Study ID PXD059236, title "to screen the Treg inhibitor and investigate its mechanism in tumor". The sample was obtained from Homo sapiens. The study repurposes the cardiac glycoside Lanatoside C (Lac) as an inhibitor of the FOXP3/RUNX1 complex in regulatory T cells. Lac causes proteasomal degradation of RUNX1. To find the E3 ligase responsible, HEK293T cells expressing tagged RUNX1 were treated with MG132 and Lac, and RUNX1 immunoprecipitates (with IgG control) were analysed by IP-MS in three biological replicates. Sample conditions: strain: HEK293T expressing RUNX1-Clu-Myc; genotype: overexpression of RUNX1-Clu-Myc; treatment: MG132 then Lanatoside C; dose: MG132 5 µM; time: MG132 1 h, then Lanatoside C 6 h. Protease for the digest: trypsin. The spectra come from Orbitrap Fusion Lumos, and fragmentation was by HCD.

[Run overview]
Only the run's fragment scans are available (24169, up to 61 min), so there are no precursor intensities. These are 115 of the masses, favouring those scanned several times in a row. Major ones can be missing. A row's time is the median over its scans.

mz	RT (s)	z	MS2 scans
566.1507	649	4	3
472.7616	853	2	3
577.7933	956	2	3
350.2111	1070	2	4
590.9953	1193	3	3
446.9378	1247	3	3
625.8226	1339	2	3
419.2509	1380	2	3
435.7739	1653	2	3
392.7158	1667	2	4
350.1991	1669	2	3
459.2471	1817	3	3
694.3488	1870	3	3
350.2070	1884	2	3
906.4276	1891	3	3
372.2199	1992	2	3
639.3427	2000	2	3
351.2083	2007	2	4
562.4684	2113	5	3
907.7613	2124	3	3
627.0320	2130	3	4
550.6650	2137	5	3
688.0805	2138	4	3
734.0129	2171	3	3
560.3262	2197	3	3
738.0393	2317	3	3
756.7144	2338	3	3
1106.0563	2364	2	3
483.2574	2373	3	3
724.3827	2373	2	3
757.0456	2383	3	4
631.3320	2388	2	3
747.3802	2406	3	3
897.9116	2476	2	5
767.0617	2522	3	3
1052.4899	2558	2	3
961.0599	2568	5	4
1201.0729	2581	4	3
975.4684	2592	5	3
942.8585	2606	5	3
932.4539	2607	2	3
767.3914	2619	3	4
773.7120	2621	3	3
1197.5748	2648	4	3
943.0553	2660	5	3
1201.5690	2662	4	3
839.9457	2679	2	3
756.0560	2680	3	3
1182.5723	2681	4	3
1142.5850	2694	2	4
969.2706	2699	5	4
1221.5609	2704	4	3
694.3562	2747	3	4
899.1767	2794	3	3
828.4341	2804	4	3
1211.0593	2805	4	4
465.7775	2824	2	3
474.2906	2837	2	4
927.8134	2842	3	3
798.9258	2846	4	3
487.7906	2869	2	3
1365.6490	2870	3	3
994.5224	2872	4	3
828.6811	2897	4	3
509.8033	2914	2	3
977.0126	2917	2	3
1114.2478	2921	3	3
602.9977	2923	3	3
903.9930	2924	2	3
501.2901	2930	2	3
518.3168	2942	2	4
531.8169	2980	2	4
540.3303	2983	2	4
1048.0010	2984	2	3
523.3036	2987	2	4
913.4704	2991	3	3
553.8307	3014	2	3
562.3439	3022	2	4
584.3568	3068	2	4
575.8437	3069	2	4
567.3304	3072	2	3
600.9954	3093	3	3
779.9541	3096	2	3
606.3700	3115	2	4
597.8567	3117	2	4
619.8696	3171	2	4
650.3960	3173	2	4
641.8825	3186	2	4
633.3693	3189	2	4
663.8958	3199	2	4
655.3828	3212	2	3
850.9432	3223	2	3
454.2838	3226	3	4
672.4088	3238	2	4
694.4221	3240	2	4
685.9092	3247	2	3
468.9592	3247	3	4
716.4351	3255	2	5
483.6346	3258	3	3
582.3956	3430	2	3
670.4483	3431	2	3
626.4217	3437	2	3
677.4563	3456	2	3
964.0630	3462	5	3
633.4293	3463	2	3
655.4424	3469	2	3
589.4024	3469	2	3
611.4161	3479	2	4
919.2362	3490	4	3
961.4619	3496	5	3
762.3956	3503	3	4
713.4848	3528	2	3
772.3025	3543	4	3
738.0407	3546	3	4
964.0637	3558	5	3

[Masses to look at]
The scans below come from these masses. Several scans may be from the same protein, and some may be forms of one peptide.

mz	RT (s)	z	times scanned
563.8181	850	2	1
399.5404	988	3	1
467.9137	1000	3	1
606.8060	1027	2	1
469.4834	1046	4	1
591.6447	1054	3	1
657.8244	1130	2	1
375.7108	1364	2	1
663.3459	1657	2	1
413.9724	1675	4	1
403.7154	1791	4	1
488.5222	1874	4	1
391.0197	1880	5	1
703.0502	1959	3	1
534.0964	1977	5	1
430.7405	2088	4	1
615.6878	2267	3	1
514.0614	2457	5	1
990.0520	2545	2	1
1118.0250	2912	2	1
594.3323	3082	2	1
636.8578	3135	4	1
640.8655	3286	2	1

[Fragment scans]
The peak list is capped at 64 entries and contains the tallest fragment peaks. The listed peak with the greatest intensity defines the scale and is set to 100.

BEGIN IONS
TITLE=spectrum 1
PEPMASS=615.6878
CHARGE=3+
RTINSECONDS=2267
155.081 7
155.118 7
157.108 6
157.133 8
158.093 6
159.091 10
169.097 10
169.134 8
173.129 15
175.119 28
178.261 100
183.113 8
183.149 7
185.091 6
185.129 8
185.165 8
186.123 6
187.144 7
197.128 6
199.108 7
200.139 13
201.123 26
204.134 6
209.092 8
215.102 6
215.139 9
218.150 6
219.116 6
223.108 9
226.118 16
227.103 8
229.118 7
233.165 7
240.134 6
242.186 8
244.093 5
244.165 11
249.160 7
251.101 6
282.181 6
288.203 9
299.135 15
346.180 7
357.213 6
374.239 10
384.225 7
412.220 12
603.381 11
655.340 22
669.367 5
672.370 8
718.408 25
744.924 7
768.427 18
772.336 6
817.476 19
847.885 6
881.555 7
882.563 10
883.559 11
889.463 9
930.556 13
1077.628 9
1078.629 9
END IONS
Leading candidate: DLKPSNIFLVDTKQVK, probability 0.99
Source protein: Interferon-induced, double-stranded RNA-activated protein kinase (EIF2AK2, P19525)
Marked peaks: 201.123 a2, 229.118 b2, 299.135 int PSN, 357.213 b3, 374.239 y3, 412.220 int PSNI, 603.381 y5, 655.340 b6, 672.370 int PSNIFL, 718.408 y6, 744.924 y13^2, 768.427 b7, 817.476 y7, 930.556 y8, 1077.628 y9, 1078.629 y9+i

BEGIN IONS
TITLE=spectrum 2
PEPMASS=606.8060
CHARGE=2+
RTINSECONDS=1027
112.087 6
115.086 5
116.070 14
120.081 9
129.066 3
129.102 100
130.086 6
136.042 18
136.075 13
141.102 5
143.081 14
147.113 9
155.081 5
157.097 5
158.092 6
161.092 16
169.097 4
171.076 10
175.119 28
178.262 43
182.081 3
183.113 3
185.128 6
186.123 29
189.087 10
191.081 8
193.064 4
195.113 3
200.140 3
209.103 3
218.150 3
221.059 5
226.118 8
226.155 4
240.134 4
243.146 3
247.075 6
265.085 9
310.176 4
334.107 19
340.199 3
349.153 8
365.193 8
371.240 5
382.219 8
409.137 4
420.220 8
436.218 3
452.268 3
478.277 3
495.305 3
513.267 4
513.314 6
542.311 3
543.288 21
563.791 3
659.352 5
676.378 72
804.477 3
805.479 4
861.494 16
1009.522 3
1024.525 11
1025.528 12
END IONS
Leading candidate: STM(+31.99)GKPQRLY, probability 0.90
Source protein: Large ribosomal subunit protein uL1 (RPL10A, P62906)
Marked peaks: 112.087 R-NH3 immonium, 136.075 Y immonium, 161.092 a2, 171.076 b2-H2O, 182.081 y1, 189.087 b2, 334.107 b3-H2O, 349.153 int M(+31.99)GK, 382.219 int PQR, 409.137 b4, 495.305 int PQRL, 659.352 y5-NH3, 676.378 y5, 804.477 y6, 861.494 y7, 1024.525 y8, 1025.528 y8+i

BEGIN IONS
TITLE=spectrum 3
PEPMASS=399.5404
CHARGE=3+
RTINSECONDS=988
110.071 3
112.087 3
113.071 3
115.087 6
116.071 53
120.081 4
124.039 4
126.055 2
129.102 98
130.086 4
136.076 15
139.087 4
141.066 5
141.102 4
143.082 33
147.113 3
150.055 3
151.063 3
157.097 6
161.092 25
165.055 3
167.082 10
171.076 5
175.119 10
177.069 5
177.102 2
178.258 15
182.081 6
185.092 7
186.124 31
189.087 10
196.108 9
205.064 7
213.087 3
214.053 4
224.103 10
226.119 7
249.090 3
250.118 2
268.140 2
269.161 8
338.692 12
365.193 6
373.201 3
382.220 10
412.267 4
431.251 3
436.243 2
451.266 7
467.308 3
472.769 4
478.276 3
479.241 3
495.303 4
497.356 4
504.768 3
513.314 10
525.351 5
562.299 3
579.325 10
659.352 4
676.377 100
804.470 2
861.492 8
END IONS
Against scan 2, the neutral mass is about 16.00 Da lighter. Shared peaks include scan 2's b2, y1, y5, y6 and y7.
Leading candidate: STM(+15.99)GKPQRLY, probability 0.99
Source protein: Large ribosomal subunit protein uL1 (RPL10A, P62906)
Marked peaks: 112.087 R-NH3 immonium, 136.076 Y immonium, 161.092 a2, 171.076 b2-H2O, 182.081 y1, 189.087 b2, 338.692 y5^2, 382.220 int PQR, 431.251 y7^2, 451.266 y3, 472.769 y8-CH4SO^2, 495.303 int PQRL, 504.768 y8^2, 562.299 y4-NH3, 579.325 y4, 659.352 y5-NH3, 676.377 y5, 804.470 y6, 861.492 y7

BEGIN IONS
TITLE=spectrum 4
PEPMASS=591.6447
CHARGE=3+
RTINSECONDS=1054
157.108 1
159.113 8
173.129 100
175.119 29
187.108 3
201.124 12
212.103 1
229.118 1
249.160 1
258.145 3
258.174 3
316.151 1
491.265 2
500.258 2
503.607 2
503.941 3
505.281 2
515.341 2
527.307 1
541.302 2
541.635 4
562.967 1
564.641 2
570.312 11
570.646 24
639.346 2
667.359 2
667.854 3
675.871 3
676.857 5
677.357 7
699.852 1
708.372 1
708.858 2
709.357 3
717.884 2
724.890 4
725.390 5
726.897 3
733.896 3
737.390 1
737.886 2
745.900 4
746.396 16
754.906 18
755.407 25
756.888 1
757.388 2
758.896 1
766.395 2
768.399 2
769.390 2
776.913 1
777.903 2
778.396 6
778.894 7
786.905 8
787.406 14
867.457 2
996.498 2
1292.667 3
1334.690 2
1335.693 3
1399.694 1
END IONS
Leading candidate: SIGTANRPM(+15.99)GAGEALRR, probability 0.90
Source protein: Interleukin enhancer-binding factor 3 (ILF3, Q12906)
Marked peaks: 157.108 y1-H2O, 173.129 a2, 175.119 y1, 201.124 b2, 258.145 b3, 258.174 y4^2, 515.341 y4, 570.312 precursor-CH4SO^3, 754.906 y15-CH4SO^2, 755.407 y15-CH4SO^2+i, 777.903 y15-H2O^2, 778.396 y15-NH3^2, 778.894 y15-NH3^2+i, 786.905 y15^2, 787.406 y15^2+i

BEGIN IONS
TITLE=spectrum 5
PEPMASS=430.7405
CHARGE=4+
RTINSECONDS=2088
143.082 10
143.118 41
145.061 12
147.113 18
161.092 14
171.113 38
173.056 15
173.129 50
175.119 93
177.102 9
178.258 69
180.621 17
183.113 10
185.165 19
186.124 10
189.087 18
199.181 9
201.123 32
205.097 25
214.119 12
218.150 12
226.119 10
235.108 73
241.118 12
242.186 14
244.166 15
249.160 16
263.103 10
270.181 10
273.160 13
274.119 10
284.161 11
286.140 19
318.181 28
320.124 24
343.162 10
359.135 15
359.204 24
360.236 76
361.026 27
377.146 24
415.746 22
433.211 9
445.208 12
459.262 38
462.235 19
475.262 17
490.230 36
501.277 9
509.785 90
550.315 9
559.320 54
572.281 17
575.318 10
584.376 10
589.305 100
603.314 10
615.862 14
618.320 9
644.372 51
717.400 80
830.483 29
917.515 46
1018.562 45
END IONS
Leading candidate: IGDFGLVTSLKNDGKR, probability 0.99
Source protein: Interferon-induced, double-stranded RNA-activated protein kinase (EIF2AK2, P19525)
Marked peaks: 143.118 a2, 145.061 int GD-CO, 161.092 int TS-CO, 171.113 b2, 173.056 int GD, 173.129 int VT-CO, 175.119 y1, 177.102 int FG-CO, 180.621 y3^2, 183.113 int VT-H2O, 186.124 int GK, 189.087 int TS, 201.123 int VT, 205.097 int FG, 235.108 int DF-CO, 242.186 int LK, 263.103 int DF, 270.181 int GLV, 286.140 b3, 318.181 int FGL, 320.124 int GDF, 359.204 y6^2, 360.236 y3, 377.146 int GDFG, 415.746 y7^2, 433.211 b4, 459.262 y8^2, 462.235 a5, 475.262 y4, 490.230 b5, 501.277 y9-NH3^2, 509.785 y9^2, 550.315 y10-H2O^2, 559.320 y10^2, 572.281 y5-NH3, 575.318 a6, 589.305 y5, 603.314 b6, 615.862 y11^2, 644.372 y12^2, 717.400 y6, 830.483 y7, 917.515 y8, 1018.562 y9

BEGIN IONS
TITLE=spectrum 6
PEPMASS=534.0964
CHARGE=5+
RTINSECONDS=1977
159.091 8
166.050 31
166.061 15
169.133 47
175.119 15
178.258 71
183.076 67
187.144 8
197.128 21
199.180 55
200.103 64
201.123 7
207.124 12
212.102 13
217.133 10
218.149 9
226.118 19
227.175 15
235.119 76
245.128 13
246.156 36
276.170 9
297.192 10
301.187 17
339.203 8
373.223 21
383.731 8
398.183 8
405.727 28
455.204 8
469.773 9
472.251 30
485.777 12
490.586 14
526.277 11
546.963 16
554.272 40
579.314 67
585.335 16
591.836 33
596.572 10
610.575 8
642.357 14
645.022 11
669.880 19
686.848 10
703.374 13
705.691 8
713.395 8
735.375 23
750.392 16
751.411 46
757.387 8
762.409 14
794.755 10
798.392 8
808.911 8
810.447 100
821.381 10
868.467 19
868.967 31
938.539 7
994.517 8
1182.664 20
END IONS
Leading candidate: ILGPGLNKAGKFPSLLTHNENM(+15.99)VAK selected as M+1, probability 0.85; alternatively anything else, probability 0.15
Source protein: Large ribosomal subunit protein uL1 (RPL10A, P62906)
Marked peaks: 199.180 a2, 201.123 y2-NH3, 218.149 y2, 227.175 b2, 490.586 y13^3, 686.848 y12^2, 703.374 y13-CH4SO^2, 735.375 y13^2, 757.387 y7-CH4SO, 762.409 y21^3, 794.755 y22^3, 808.911 y14^2, 821.381 y7

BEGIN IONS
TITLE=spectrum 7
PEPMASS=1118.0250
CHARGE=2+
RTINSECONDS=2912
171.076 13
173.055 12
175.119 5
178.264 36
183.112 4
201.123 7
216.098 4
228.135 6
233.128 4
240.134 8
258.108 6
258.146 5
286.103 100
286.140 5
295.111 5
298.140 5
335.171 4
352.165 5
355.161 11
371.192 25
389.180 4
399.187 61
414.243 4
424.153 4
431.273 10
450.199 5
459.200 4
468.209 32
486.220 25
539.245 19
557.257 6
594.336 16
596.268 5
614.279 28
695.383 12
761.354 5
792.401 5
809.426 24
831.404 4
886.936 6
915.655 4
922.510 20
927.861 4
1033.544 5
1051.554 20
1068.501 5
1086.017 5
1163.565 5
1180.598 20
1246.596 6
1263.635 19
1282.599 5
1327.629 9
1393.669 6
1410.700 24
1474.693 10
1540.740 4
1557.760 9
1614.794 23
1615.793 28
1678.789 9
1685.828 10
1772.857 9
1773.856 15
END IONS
Leading candidate: (+42.01)-AGDLSAGFFM(+15.99)EELNTYRQK, probability 0.99
Source protein: Interferon-induced, double-stranded RNA-activated protein kinase (EIF2AK2, P19525)
Marked peaks: 171.076 b2, 173.055 int GD, 183.112 int LS-H2O, 201.123 int LS, 216.098 int NT, 228.135 int LN, 258.108 a3, 258.146 y2-NH3, 286.103 b3, 286.140 int GDL, 295.111 int FM(+15.99), 352.165 int GFF, 371.192 a4, 399.187 b4, 414.243 y3-NH3, 424.153 int FM(+15.99)E, 431.273 y3, 468.209 b5-H2O, 486.220 b5, 539.245 b6-H2O, 557.257 b6, 594.336 y4, 596.268 b7-H2O, 614.279 b7, 695.383 y5, 792.401 y6-NH3, 809.426 y6, 922.510 y7, 1033.544 y8-H2O, 1051.554 y8, 1086.017 precursor-CH4SO^2, 1163.565 y9-NH3, 1180.598 y9, 1263.635 y10-CH4SO, 1327.629 y10, 1410.700 y11-CH4SO, 1474.693 y11, 1557.760 y12-CH4SO, 1614.794 y13-CH4SO, 1615.793 y13-CH4SO+i, 1678.789 y13, 1685.828 y14-CH4SO, 1772.857 y15-CH4SO, 1773.856 y15-CH4SO+i

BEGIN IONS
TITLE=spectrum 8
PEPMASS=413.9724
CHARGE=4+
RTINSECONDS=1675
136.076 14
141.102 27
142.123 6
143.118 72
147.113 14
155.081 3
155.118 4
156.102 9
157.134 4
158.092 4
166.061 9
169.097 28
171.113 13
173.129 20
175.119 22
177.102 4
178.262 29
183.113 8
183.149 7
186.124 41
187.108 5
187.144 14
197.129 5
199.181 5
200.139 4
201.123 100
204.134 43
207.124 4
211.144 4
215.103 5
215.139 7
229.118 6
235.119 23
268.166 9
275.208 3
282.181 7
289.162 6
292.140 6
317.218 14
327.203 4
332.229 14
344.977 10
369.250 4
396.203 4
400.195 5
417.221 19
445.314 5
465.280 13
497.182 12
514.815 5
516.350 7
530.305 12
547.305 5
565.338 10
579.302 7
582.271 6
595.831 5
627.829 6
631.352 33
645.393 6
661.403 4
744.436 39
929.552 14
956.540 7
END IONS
Leading candidate: AVDIPHM(+15.99)DIEALKK(+57.02), probability 0.60; alternatively AVDIPHM(+15.99)DIEALK(+57.02)K, probability 0.15; alternatively anything else, probability 0.25
Source protein: Large ribosomal subunit protein uL1 (RPL10A, P62906), if the peptide is right
Marked peaks (first sequence): 143.118 a2, 171.113 b2, 186.124 y1-H2O, 187.108 y1-NH3, 204.134 y1, 332.229 y2, 445.314 y3, 497.182 int PHM(+15.99)D, 516.350 y4, 547.305 y9-CH4SO^2, 579.302 y9^2, 595.831 y10-CH4SO^2, 627.829 y10^2, 645.393 y5, 956.540 y8-CH4SO

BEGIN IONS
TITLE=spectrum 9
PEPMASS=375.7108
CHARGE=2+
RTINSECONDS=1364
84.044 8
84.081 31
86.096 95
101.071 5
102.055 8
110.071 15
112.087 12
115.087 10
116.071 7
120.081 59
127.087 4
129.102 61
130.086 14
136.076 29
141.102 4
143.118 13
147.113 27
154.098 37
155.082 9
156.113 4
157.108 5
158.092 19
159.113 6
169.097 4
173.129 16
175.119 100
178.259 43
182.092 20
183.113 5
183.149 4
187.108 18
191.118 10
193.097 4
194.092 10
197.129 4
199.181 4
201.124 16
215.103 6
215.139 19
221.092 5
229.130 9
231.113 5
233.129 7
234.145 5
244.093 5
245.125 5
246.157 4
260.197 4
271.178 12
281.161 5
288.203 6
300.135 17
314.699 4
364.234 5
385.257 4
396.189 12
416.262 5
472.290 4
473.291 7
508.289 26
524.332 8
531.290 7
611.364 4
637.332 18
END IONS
Leading candidate: not identified

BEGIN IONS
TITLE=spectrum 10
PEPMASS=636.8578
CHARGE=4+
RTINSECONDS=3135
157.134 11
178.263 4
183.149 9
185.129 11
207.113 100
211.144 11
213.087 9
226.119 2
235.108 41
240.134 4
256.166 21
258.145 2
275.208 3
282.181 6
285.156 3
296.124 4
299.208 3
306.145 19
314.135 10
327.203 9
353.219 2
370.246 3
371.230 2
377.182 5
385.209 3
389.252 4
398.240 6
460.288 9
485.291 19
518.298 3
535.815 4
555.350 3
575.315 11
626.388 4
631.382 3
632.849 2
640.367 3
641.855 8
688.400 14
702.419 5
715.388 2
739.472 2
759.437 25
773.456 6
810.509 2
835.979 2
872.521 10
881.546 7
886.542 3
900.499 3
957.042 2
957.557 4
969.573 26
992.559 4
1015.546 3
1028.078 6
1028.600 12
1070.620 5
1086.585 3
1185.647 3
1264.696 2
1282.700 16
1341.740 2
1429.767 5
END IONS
Leading candidate: AYAALAALEKLFPDTPLALDANKK, probability 0.99
Source protein: Interleukin enhancer-binding factor 3 (ILF3, Q12906)
Marked peaks: 157.134 int AL-CO, 183.149 int PL-CO, 185.129 int AL, 207.113 a2, 211.144 int PL, 213.087 int PD, 235.108 b2, 240.134 int EK-H2O, 256.166 int AAL, 258.145 int EK, 275.208 y2, 282.181 int PLA, 296.124 int PDT-H2O, 306.145 b3, 314.135 int PDT, 327.203 int AALA, 353.219 int LEK-H2O, 371.230 int LEK, 377.182 b4, 385.209 int AALE, 389.252 y3, 460.288 y4, 485.291 y9^2, 518.298 int EKLF, 535.815 y10^2, 575.315 y5, 632.849 y12-H2O^2, 641.855 y12^2, 688.400 y6, 715.388 y13^2, 759.437 y7, 835.979 y15^2, 872.521 y8, 900.499 y16^2, 957.042 y17^2, 969.573 y9, 992.559 y18^2, 1028.078 y19^2, 1070.620 y10, 1185.647 y11, 1264.696 y12-H2O, 1282.700 y12, 1429.767 y13

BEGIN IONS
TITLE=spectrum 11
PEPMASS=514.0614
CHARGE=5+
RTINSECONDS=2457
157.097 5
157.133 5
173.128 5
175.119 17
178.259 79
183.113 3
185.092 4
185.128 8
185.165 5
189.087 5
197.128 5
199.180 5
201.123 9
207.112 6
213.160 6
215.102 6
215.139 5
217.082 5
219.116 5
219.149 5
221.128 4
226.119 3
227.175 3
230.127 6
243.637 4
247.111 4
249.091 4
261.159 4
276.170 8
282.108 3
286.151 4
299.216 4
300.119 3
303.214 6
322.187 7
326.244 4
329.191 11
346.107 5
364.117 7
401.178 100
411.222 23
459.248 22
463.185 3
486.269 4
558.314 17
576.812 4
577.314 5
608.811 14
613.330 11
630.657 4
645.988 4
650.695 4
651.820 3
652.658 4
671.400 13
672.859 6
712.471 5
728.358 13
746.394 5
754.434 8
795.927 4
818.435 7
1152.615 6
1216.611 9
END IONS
Leading candidate: REDIVDTM(+15.99)VFKPSDVM(+15.99)LVHFR, probability 0.99
Source protein: Ataxin-2-like protein (ATXN2L, Q8WWM7)
Marked peaks: 157.097 int PS-CO, 175.119 y1, 185.092 int PS, 185.165 int IV-CO, 189.087 int DT-CO, 213.160 int IV, 215.102 int VD, 217.082 int DT, 219.116 int M(+15.99)V-CO, 230.127 y3^2, 247.111 int M(+15.99)V, 249.091 int TM(+15.99), 276.170 int FK, 282.108 int PSD-H2O, 286.151 b2, 300.119 int PSD, 322.187 y2, 346.107 int DTM(+15.99)-H2O, 364.117 int DTM(+15.99), 401.178 b3, 459.248 y3, 463.185 int VDTM(+15.99), 558.314 y4, 576.812 y10-CH4SO^2, 577.314 y10-CH4SO^2+i, 608.811 y10^2, 613.330 b5, 671.400 y5, 672.859 y11^2, 728.358 b6, 746.394 y12^2, 754.434 y6-CH4SO, 795.927 y13^2, 818.435 y6, 1152.615 y10-CH4SO, 1216.611 y10

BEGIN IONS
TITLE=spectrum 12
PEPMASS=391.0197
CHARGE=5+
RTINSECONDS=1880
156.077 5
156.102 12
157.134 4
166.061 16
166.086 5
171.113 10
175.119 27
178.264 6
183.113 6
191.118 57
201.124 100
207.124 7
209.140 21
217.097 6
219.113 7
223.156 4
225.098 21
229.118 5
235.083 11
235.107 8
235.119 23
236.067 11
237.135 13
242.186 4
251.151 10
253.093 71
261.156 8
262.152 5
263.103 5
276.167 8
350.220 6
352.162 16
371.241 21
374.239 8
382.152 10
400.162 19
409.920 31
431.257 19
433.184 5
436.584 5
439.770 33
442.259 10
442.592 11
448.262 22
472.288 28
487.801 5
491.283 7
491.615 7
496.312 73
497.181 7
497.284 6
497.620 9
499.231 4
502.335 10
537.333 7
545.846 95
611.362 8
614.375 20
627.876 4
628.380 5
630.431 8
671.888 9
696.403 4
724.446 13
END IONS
Leading candidate: AVDIPHM(+15.99)DIEALKKLNK, probability 0.90
Source protein: Large ribosomal subunit protein uL1 (RPL10A, P62906)
Marked peaks: 171.113 b2, 261.156 y2, 374.239 y3, 502.335 y4, 630.431 y5

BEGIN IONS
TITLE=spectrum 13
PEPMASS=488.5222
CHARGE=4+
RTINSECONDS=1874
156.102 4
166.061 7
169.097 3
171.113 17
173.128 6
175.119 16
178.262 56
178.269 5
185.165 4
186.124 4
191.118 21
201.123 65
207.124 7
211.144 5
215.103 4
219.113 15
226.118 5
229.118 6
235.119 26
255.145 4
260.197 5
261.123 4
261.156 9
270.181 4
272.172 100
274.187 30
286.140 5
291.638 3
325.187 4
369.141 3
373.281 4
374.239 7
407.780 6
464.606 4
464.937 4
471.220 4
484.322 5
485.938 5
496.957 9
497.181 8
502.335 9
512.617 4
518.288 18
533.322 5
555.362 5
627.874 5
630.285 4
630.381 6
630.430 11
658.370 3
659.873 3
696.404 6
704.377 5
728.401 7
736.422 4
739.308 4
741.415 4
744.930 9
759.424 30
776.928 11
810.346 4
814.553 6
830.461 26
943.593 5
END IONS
The same neutral mass as scan 12, at another charge and at about the same time. Recurring here: scan 12's b2, y2, y3, y4 and y5.
Leading candidate: AVDIPHM(+15.99)DIEALKKLNK, probability 0.99
Source protein: Large ribosomal subunit protein uL1 (RPL10A, P62906)
Marked peaks: 171.113 b2, 261.156 y2, 286.140 b3, 374.239 y3, 407.780 y7^2, 484.322 y4-H2O, 485.938 y12^3, 502.335 y4, 518.288 y13^3, 627.874 y11-CH4SO^2, 630.430 y5, 659.873 y11^2, 696.404 y12-CH4SO^2, 728.401 y12^2, 744.930 y13-CH4SO^2, 776.928 y13^2, 814.553 y7, 943.593 y8

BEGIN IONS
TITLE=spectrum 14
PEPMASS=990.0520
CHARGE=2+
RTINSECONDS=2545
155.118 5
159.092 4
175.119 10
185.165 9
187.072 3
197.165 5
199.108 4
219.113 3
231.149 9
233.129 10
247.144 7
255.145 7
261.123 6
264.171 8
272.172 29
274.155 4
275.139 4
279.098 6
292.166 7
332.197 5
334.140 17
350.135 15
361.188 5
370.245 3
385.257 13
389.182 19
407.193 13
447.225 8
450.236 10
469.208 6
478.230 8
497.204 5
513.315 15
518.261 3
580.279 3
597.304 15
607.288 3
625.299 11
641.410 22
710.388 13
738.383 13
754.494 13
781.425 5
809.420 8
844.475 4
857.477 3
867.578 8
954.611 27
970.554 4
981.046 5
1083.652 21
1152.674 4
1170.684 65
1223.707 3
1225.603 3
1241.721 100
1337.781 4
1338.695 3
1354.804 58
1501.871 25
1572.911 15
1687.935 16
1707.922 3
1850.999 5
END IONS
Leading candidate: KYDAFLASESLIKQIPR, probability 0.99
Source protein: Large ribosomal subunit protein uL1 (RPL10A, P62906)
Marked peaks: 175.119 y1, 187.072 int DA, 219.113 int AF, 255.145 y2-NH3, 264.171 a2, 272.172 y2, 274.155 b2-H2O, 275.139 b2-NH3, 279.098 int YD, 292.166 b2, 332.197 int AFL, 334.140 int DAF, 350.135 int YDA, 370.245 int IKQ, 385.257 y3, 389.182 b3-H2O, 407.193 b3, 447.225 int DAFL, 450.236 a4, 478.230 b4, 497.204 int YDAF, 513.315 y4, 597.304 a5, 607.288 b5-H2O, 625.299 b5, 641.410 y5, 710.388 a6, 738.383 b6, 754.494 y6, 781.425 a7, 809.420 b7, 844.475 y15^2, 867.578 y7, 954.611 y8, 981.046 precursor-H2O^2, 1083.652 y9, 1152.674 y10-H2O, 1170.684 y10, 1223.707 y11-H2O, 1225.603 b11, 1241.721 y11, 1337.781 y12-NH3, 1338.695 b12, 1354.804 y12, 1501.871 y13, 1572.911 y14, 1687.935 y15, 1707.922 b15, 1850.999 y16

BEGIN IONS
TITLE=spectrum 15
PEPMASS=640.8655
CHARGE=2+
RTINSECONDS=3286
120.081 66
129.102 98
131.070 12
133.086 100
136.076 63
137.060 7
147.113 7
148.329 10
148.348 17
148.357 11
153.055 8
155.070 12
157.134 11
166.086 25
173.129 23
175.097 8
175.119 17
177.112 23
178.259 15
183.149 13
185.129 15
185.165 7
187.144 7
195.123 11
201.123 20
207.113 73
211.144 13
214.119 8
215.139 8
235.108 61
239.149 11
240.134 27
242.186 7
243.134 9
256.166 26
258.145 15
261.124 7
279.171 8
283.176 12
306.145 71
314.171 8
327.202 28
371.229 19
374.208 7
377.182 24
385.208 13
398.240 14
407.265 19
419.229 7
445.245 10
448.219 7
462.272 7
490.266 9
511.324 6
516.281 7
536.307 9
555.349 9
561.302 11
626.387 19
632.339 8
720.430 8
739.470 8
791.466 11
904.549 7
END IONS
Compared with scan 10, this peptide measures about 1263.69 Da lighter. The peaks in common include that scan's b2, b3 and b4. Shifted by that mass: that scan's y13 to 166.086 (y1 here).
Leading candidate: AYAALAALEKLF, probability 0.99
Source protein: Interleukin enhancer-binding factor 3 (ILF3, Q12906)
Marked peaks: 120.081 F immonium, 136.076 Y immonium, 166.086 y1, 207.113 a2, 235.108 b2, 256.166 int AAL, 279.171 y2, 306.145 b3, 314.171 int ALE, 327.202 int AALA, 371.229 int LEK, 377.182 b4, 385.208 int AALE, 407.265 y3, 419.229 int YAAL, 462.272 a5, 490.266 b5, 536.307 y4, 561.302 b6, 632.339 b7, 720.430 y6, 791.466 y7, 904.549 y8

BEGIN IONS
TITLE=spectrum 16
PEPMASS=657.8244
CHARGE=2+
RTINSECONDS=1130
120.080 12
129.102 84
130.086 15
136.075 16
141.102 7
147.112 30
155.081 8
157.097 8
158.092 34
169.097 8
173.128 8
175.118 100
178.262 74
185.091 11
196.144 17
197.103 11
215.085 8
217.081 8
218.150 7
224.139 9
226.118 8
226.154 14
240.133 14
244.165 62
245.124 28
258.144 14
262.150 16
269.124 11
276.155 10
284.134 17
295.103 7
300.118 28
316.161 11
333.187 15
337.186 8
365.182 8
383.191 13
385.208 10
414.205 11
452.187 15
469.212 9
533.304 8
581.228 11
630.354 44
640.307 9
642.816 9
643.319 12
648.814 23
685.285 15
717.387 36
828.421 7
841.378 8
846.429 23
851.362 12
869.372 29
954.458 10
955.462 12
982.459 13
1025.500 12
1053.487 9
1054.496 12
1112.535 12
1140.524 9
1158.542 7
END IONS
Leading candidate: (-17.03)-QGSGRESPSLASR, probability 0.99
Source protein: Ataxin-2-like protein (ATXN2L, Q8WWM7)
Marked peaks: 157.097 int SP-CO, 158.092 y1-NH3, 175.118 y1, 185.091 int SP, 217.081 int ES, 245.124 y2-NH3, 262.150 y2, 295.103 b4-H2O, 316.161 y3-NH3, 333.187 y3, 385.208 int SPSL, 452.187 b5-NH3, 469.212 b5, 533.304 y5, 581.228 b6-NH3, 630.354 y6, 648.814 precursor-H2O^2, 685.285 b7, 717.387 y7, 828.421 y8-H2O, 841.378 a9, 846.429 y8, 851.362 b9-H2O, 869.372 b9, 954.458 a10, 955.462 a10+i, 982.459 b10, 1025.500 a11, 1053.487 b11, 1054.496 b11+i, 1112.535 a12, 1140.524 b12

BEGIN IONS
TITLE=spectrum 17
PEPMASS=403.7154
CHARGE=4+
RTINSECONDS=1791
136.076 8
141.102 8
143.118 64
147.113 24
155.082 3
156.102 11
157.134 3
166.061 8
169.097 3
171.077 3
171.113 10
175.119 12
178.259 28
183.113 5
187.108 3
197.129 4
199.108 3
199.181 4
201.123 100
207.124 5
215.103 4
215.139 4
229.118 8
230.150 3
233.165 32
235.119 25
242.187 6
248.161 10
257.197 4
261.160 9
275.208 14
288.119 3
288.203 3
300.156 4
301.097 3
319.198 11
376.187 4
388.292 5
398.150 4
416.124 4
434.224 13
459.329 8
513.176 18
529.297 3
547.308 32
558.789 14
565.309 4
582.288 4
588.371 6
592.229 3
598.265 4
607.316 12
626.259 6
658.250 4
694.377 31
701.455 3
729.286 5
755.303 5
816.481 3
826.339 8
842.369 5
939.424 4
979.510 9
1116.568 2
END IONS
Relative to scan 13, the neutral mass is about 339.23 Da lighter. Recurring here: scan 13's b2. Shifted by that mass, divided by the ion's charge: that scan's y12^2 to 558.789 (y9^2 here), y13^2 to 607.316 (y10^2 here).
Leading candidate: AVDIPHM(+31.99)DIEALKK, probability 0.90
Source protein: Large ribosomal subunit protein uL1 (RPL10A, P62906)
Marked peaks: 143.118 a2, 147.113 y1, 171.113 b2, 257.197 y2-H2O, 275.208 y2, 388.292 y3, 398.150 int PHM(+31.99), 416.124 int HM(+31.99)D, 459.329 y4, 513.176 int PHM(+31.99)D, 558.789 y9^2, 588.371 y5, 607.316 y10^2, 626.259 int PHM(+31.99)DI, 701.455 y6, 755.303 int PHM(+31.99)DIE, 816.481 y7, 979.510 y8, 1116.568 y9

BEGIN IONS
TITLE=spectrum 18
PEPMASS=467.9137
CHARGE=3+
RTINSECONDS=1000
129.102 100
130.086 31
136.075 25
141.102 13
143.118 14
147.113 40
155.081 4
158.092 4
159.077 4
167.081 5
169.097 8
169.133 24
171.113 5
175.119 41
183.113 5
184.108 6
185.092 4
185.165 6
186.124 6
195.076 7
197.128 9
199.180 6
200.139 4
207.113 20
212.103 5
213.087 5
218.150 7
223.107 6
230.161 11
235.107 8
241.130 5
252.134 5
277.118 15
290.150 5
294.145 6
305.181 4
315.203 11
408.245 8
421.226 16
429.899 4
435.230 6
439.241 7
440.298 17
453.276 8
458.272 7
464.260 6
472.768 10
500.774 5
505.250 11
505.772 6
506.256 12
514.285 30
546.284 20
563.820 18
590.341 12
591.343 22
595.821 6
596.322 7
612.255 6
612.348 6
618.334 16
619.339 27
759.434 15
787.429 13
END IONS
Leading candidate: NPVM(+15.99)ELNEKRR, probability 0.99
Source protein: Interleukin enhancer-binding factor 3 (ILF3, Q12906) (or a close relative)
Marked peaks: 158.092 y1-NH3, 175.119 y1, 184.108 a2, 195.076 b2-NH3, 212.103 b2, 230.161 y3^2, 294.145 b3-NH3, 408.245 y6^2, 429.899 y10^3, 472.768 y7^2, 514.285 y8-CH4SO^2, 546.284 y8^2, 563.820 y9-CH4SO^2, 595.821 y9^2, 596.322 y9^2+i

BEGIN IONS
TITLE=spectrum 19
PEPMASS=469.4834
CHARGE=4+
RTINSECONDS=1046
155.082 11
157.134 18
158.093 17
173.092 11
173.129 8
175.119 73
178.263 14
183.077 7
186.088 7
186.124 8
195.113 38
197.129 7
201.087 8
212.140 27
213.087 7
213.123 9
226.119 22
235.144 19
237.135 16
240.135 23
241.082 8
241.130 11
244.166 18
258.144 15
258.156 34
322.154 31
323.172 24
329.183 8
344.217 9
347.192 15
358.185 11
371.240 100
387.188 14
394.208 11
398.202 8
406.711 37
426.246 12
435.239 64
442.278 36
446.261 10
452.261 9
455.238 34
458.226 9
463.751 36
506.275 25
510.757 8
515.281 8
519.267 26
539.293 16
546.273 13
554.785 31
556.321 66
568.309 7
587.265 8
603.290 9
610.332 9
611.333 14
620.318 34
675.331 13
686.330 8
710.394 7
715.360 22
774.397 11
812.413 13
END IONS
Leading candidate: KEEKAEPPQAM(+15.99)NALM(+15.99)R, probability 0.99
Source protein: Interleukin enhancer-binding factor 3 (ILF3, Q12906)
Marked peaks: 158.093 y1-NH3, 173.092 int AE-CO, 175.119 y1, 183.077 int AE-H2O, 186.088 int NA, 195.113 int PP, 201.087 int AE, 226.119 int PQ, 240.135 b2-H2O, 258.144 b2, 258.156 y2-CH4SO, 322.154 y2, 323.172 int PPQ, 329.183 int EKA, 358.185 b6^2, 371.240 y3-CH4SO, 387.188 b3, 394.208 int PPQA, 398.202 b7-NH3^2, 406.711 b7^2, 435.239 y3, 442.278 y4-CH4SO, 455.238 b8^2, 458.226 int EEKA, 506.275 y4, 510.757 b9-NH3^2, 515.281 b4, 519.267 b9^2, 546.273 b10-NH3^2, 554.785 b10^2, 556.321 y5-CH4SO, 568.309 b5-H2O, 603.290 y5-NH3, 620.318 y5, 715.360 b6, 774.397 y7-CH4SO, 812.413 b7

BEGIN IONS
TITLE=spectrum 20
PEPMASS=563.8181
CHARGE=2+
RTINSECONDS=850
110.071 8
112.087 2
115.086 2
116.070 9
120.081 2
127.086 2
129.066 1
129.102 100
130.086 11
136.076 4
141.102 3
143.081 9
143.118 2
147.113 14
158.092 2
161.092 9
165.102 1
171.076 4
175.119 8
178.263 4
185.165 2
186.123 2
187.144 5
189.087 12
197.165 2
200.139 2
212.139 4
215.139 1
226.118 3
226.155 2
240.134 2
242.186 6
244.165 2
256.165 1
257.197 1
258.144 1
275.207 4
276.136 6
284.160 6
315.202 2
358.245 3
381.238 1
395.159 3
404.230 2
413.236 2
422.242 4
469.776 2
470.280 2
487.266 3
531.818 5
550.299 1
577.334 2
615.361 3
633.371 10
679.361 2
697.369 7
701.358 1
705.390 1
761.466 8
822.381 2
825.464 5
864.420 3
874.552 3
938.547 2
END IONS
Leading candidate: STIKFQM(+15.99)KK, probability 0.99
Source protein: Large ribosomal subunit protein uL1 (RPL10A, P62906)
Marked peaks: 120.081 F immonium, 129.102 y1-H2O, 130.086 y1-NH3, 147.113 y1, 161.092 a2, 171.076 b2-H2O, 189.087 b2, 257.197 y2-H2O, 275.207 y2, 284.160 b3-H2O, 358.245 y3-CH4SO, 381.238 y6-CH4SO^2, 404.230 y3-H2O, 413.236 y6^2, 422.242 y3, 469.776 y7^2, 531.818 precursor-CH4SO^2, 550.299 y4, 577.334 b5, 633.371 y5-CH4SO, 697.369 y5, 705.390 b6, 761.466 y6-CH4SO, 825.464 y6, 874.552 y7-CH4SO, 938.547 y7

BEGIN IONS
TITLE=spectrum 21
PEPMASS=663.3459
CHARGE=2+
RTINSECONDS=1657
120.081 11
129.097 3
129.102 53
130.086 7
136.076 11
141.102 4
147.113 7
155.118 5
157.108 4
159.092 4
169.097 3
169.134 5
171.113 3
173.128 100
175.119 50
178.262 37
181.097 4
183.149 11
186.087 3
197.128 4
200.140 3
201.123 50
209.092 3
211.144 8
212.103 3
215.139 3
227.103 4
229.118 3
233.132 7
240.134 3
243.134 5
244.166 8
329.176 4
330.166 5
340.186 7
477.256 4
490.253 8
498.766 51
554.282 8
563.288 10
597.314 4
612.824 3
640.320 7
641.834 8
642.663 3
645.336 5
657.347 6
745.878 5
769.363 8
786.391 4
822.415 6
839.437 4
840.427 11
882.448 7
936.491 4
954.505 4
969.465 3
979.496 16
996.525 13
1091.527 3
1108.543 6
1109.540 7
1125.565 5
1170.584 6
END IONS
Leading candidate: TVEPLEYYRR, probability 0.99
Source protein: Exosome complex component RRP43 (EXOSC8, Q96B26)
Marked peaks: 136.076 Y immonium, 157.108 y1-H2O, 173.128 a2, 175.119 y1, 183.149 int PL-CO, 201.123 b2, 209.092 int EP-H2O, 211.144 int PL, 215.139 int LE-CO, 227.103 int EP, 229.118 int VE, 243.134 int LE, 330.166 b3, 340.186 int EPL, 477.256 y3-NH3, 490.253 y7-NH3^2, 498.766 y7^2, 554.282 y8-H2O^2, 563.288 y8^2, 612.824 y9^2, 640.320 y4-NH3, 657.347 y4, 769.363 y5-NH3, 786.391 y5, 822.415 int PLEYYR, 882.448 y6-NH3, 979.496 y7-NH3, 996.525 y7, 1108.543 y8-NH3, 1109.540 y8-NH3+i, 1125.565 y8

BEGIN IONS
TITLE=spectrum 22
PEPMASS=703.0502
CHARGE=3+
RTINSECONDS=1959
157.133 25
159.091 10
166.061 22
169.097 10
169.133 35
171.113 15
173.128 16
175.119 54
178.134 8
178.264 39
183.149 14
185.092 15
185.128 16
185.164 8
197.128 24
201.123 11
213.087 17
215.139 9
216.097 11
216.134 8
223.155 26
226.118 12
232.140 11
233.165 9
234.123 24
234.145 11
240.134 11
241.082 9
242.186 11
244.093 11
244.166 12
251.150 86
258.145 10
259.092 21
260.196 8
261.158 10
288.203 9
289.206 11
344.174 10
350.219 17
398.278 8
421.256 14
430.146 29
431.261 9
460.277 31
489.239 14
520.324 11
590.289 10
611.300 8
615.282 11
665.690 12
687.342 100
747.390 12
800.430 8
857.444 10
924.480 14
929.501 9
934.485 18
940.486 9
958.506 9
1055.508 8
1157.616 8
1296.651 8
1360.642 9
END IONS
Leading candidate: LHVAVKVLQDM(+15.99)GLPTGAEGR, probability 0.99
Source protein: Interleukin enhancer-binding factor 3 (ILF3, Q12906)
Marked peaks: 175.119 y1, 223.155 a2, 232.140 y2, 251.150 b2, 344.174 y7^2, 350.219 b3, 398.278 int VAVK, 421.256 b4, 489.239 y5, 520.324 b5, 590.289 y6, 615.282 y12-H2O^2, 687.342 y7, 800.430 y8, 857.444 y9, 929.501 b18-H2O^2, 940.486 y10-CH4SO, 958.506 b19-NH3^2, 1055.508 y11-CH4SO, 1296.651 y13-CH4SO, 1360.642 y13

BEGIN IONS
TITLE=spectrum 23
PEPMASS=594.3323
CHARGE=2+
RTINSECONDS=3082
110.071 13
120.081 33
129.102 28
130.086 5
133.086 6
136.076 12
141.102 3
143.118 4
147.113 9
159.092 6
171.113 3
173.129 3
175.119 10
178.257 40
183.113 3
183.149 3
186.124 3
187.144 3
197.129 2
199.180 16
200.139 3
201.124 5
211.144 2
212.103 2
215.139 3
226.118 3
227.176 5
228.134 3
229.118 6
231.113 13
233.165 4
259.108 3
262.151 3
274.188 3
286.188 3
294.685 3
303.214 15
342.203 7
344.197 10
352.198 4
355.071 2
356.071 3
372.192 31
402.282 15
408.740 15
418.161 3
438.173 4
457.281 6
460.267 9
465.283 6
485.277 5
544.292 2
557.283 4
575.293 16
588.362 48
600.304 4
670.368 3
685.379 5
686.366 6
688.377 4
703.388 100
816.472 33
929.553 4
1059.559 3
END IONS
Leading candidate: (-17.03)-QFLIDWVRK, probability 0.99
Source protein: ATP-dependent RNA helicase DHX29 (DHX29, Q7Z478)
Marked peaks: 120.081 F immonium, 129.102 y1-H2O, 130.086 y1-NH3, 147.113 y1, 159.092 W immonium, 199.180 int LI-CO, 201.124 int ID-CO, 227.176 int LI, 229.118 int ID, 231.113 a2, 259.108 b2, 286.188 y2-NH3, 294.685 y4^2, 303.214 y2, 342.203 int LID, 344.197 a3, 352.198 y5^2, 372.192 b3, 402.282 y3, 408.740 y6^2, 457.281 a4, 465.283 y7^2, 485.277 b4, 557.283 int DWVR, 588.362 y4, 600.304 b5, 685.379 y5-H2O, 686.366 y5-NH3, 703.388 y5, 816.472 y6, 929.553 y7

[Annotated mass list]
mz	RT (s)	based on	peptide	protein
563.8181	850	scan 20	STIKFQM(+15.99)KK	RPL10A
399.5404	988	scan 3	STM(+15.99)GKPQRLY	RPL10A
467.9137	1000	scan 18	NPVM(+15.99)ELNEKRR	ILF3 (or a close relative)
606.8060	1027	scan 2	STM(+31.99)GKPQRLY	RPL10A
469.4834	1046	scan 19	KEEKAEPPQAM(+15.99)NALM(+15.99)R	ILF3
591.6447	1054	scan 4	SIGTANRPM(+15.99)GAGEALRR	ILF3
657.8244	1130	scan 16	(-17.03)-QGSGRESPSLASR	ATXN2L
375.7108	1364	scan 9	unassigned	-
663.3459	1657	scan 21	TVEPLEYYRR	EXOSC8
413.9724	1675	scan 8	AVDIPHM(+15.99)DIEALKK(+57.02) (uncertain)	RPL10A, if the peptide is right
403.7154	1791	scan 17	AVDIPHM(+31.99)DIEALKK	RPL10A
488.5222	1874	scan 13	AVDIPHM(+15.99)DIEALKKLNK	RPL10A
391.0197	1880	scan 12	AVDIPHM(+15.99)DIEALKKLNK	RPL10A
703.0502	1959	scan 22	LHVAVKVLQDM(+15.99)GLPTGAEGR	ILF3
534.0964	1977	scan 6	ILGPGLNKAGKFPSLLTHNENM(+15.99)VAK selected as M+1	RPL10A
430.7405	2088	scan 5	IGDFGLVTSLKNDGKR	EIF2AK2
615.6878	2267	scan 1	DLKPSNIFLVDTKQVK	EIF2AK2
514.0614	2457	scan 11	REDIVDTM(+15.99)VFKPSDVM(+15.99)LVHFR	ATXN2L
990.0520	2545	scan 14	KYDAFLASESLIKQIPR	RPL10A
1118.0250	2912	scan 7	(+42.01)-AGDLSAGFFM(+15.99)EELNTYRQK	EIF2AK2
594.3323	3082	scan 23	(-17.03)-QFLIDWVRK	DHX29
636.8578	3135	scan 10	AYAALAALEKLFPDTPLALDANKK	ILF3
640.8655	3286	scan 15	AYAALAALEKLF	ILF3

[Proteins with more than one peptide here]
- Scans 1, 5 and 7: 3 peptides of Interferon-induced, double-stranded RNA-activated protein kinase (EIF2AK2, P19525). These scans cover residues 2-20 and 414-445 of its 551 residues.
- Scans 2, 3, 6, 12, 13, 14, 17 and 20: 6 peptides of Large ribosomal subunit protein uL1 (RPL10A, P62906). These scans cover residues 79-95, 106-147, 153-161 and 208-217 of its 217 residues. Scan 8 may belong here too.
- Scans 4, 10, 15, 18, 19 and 22: 6 peptides of Interleukin enhancer-binding factor 3 (ILF3, Q12906). These scans cover residues 258-274, 393-408, 455-474, 527-537 and 578-601 of its 894 residues. 1 of the peptides could also come from a close relative.
- Scans 11 and 16: 2 peptides of Ataxin-2-like protein (ATXN2L, Q8WWM7). These scans cover residues 176-196 and 333-345 of its 1075 residues.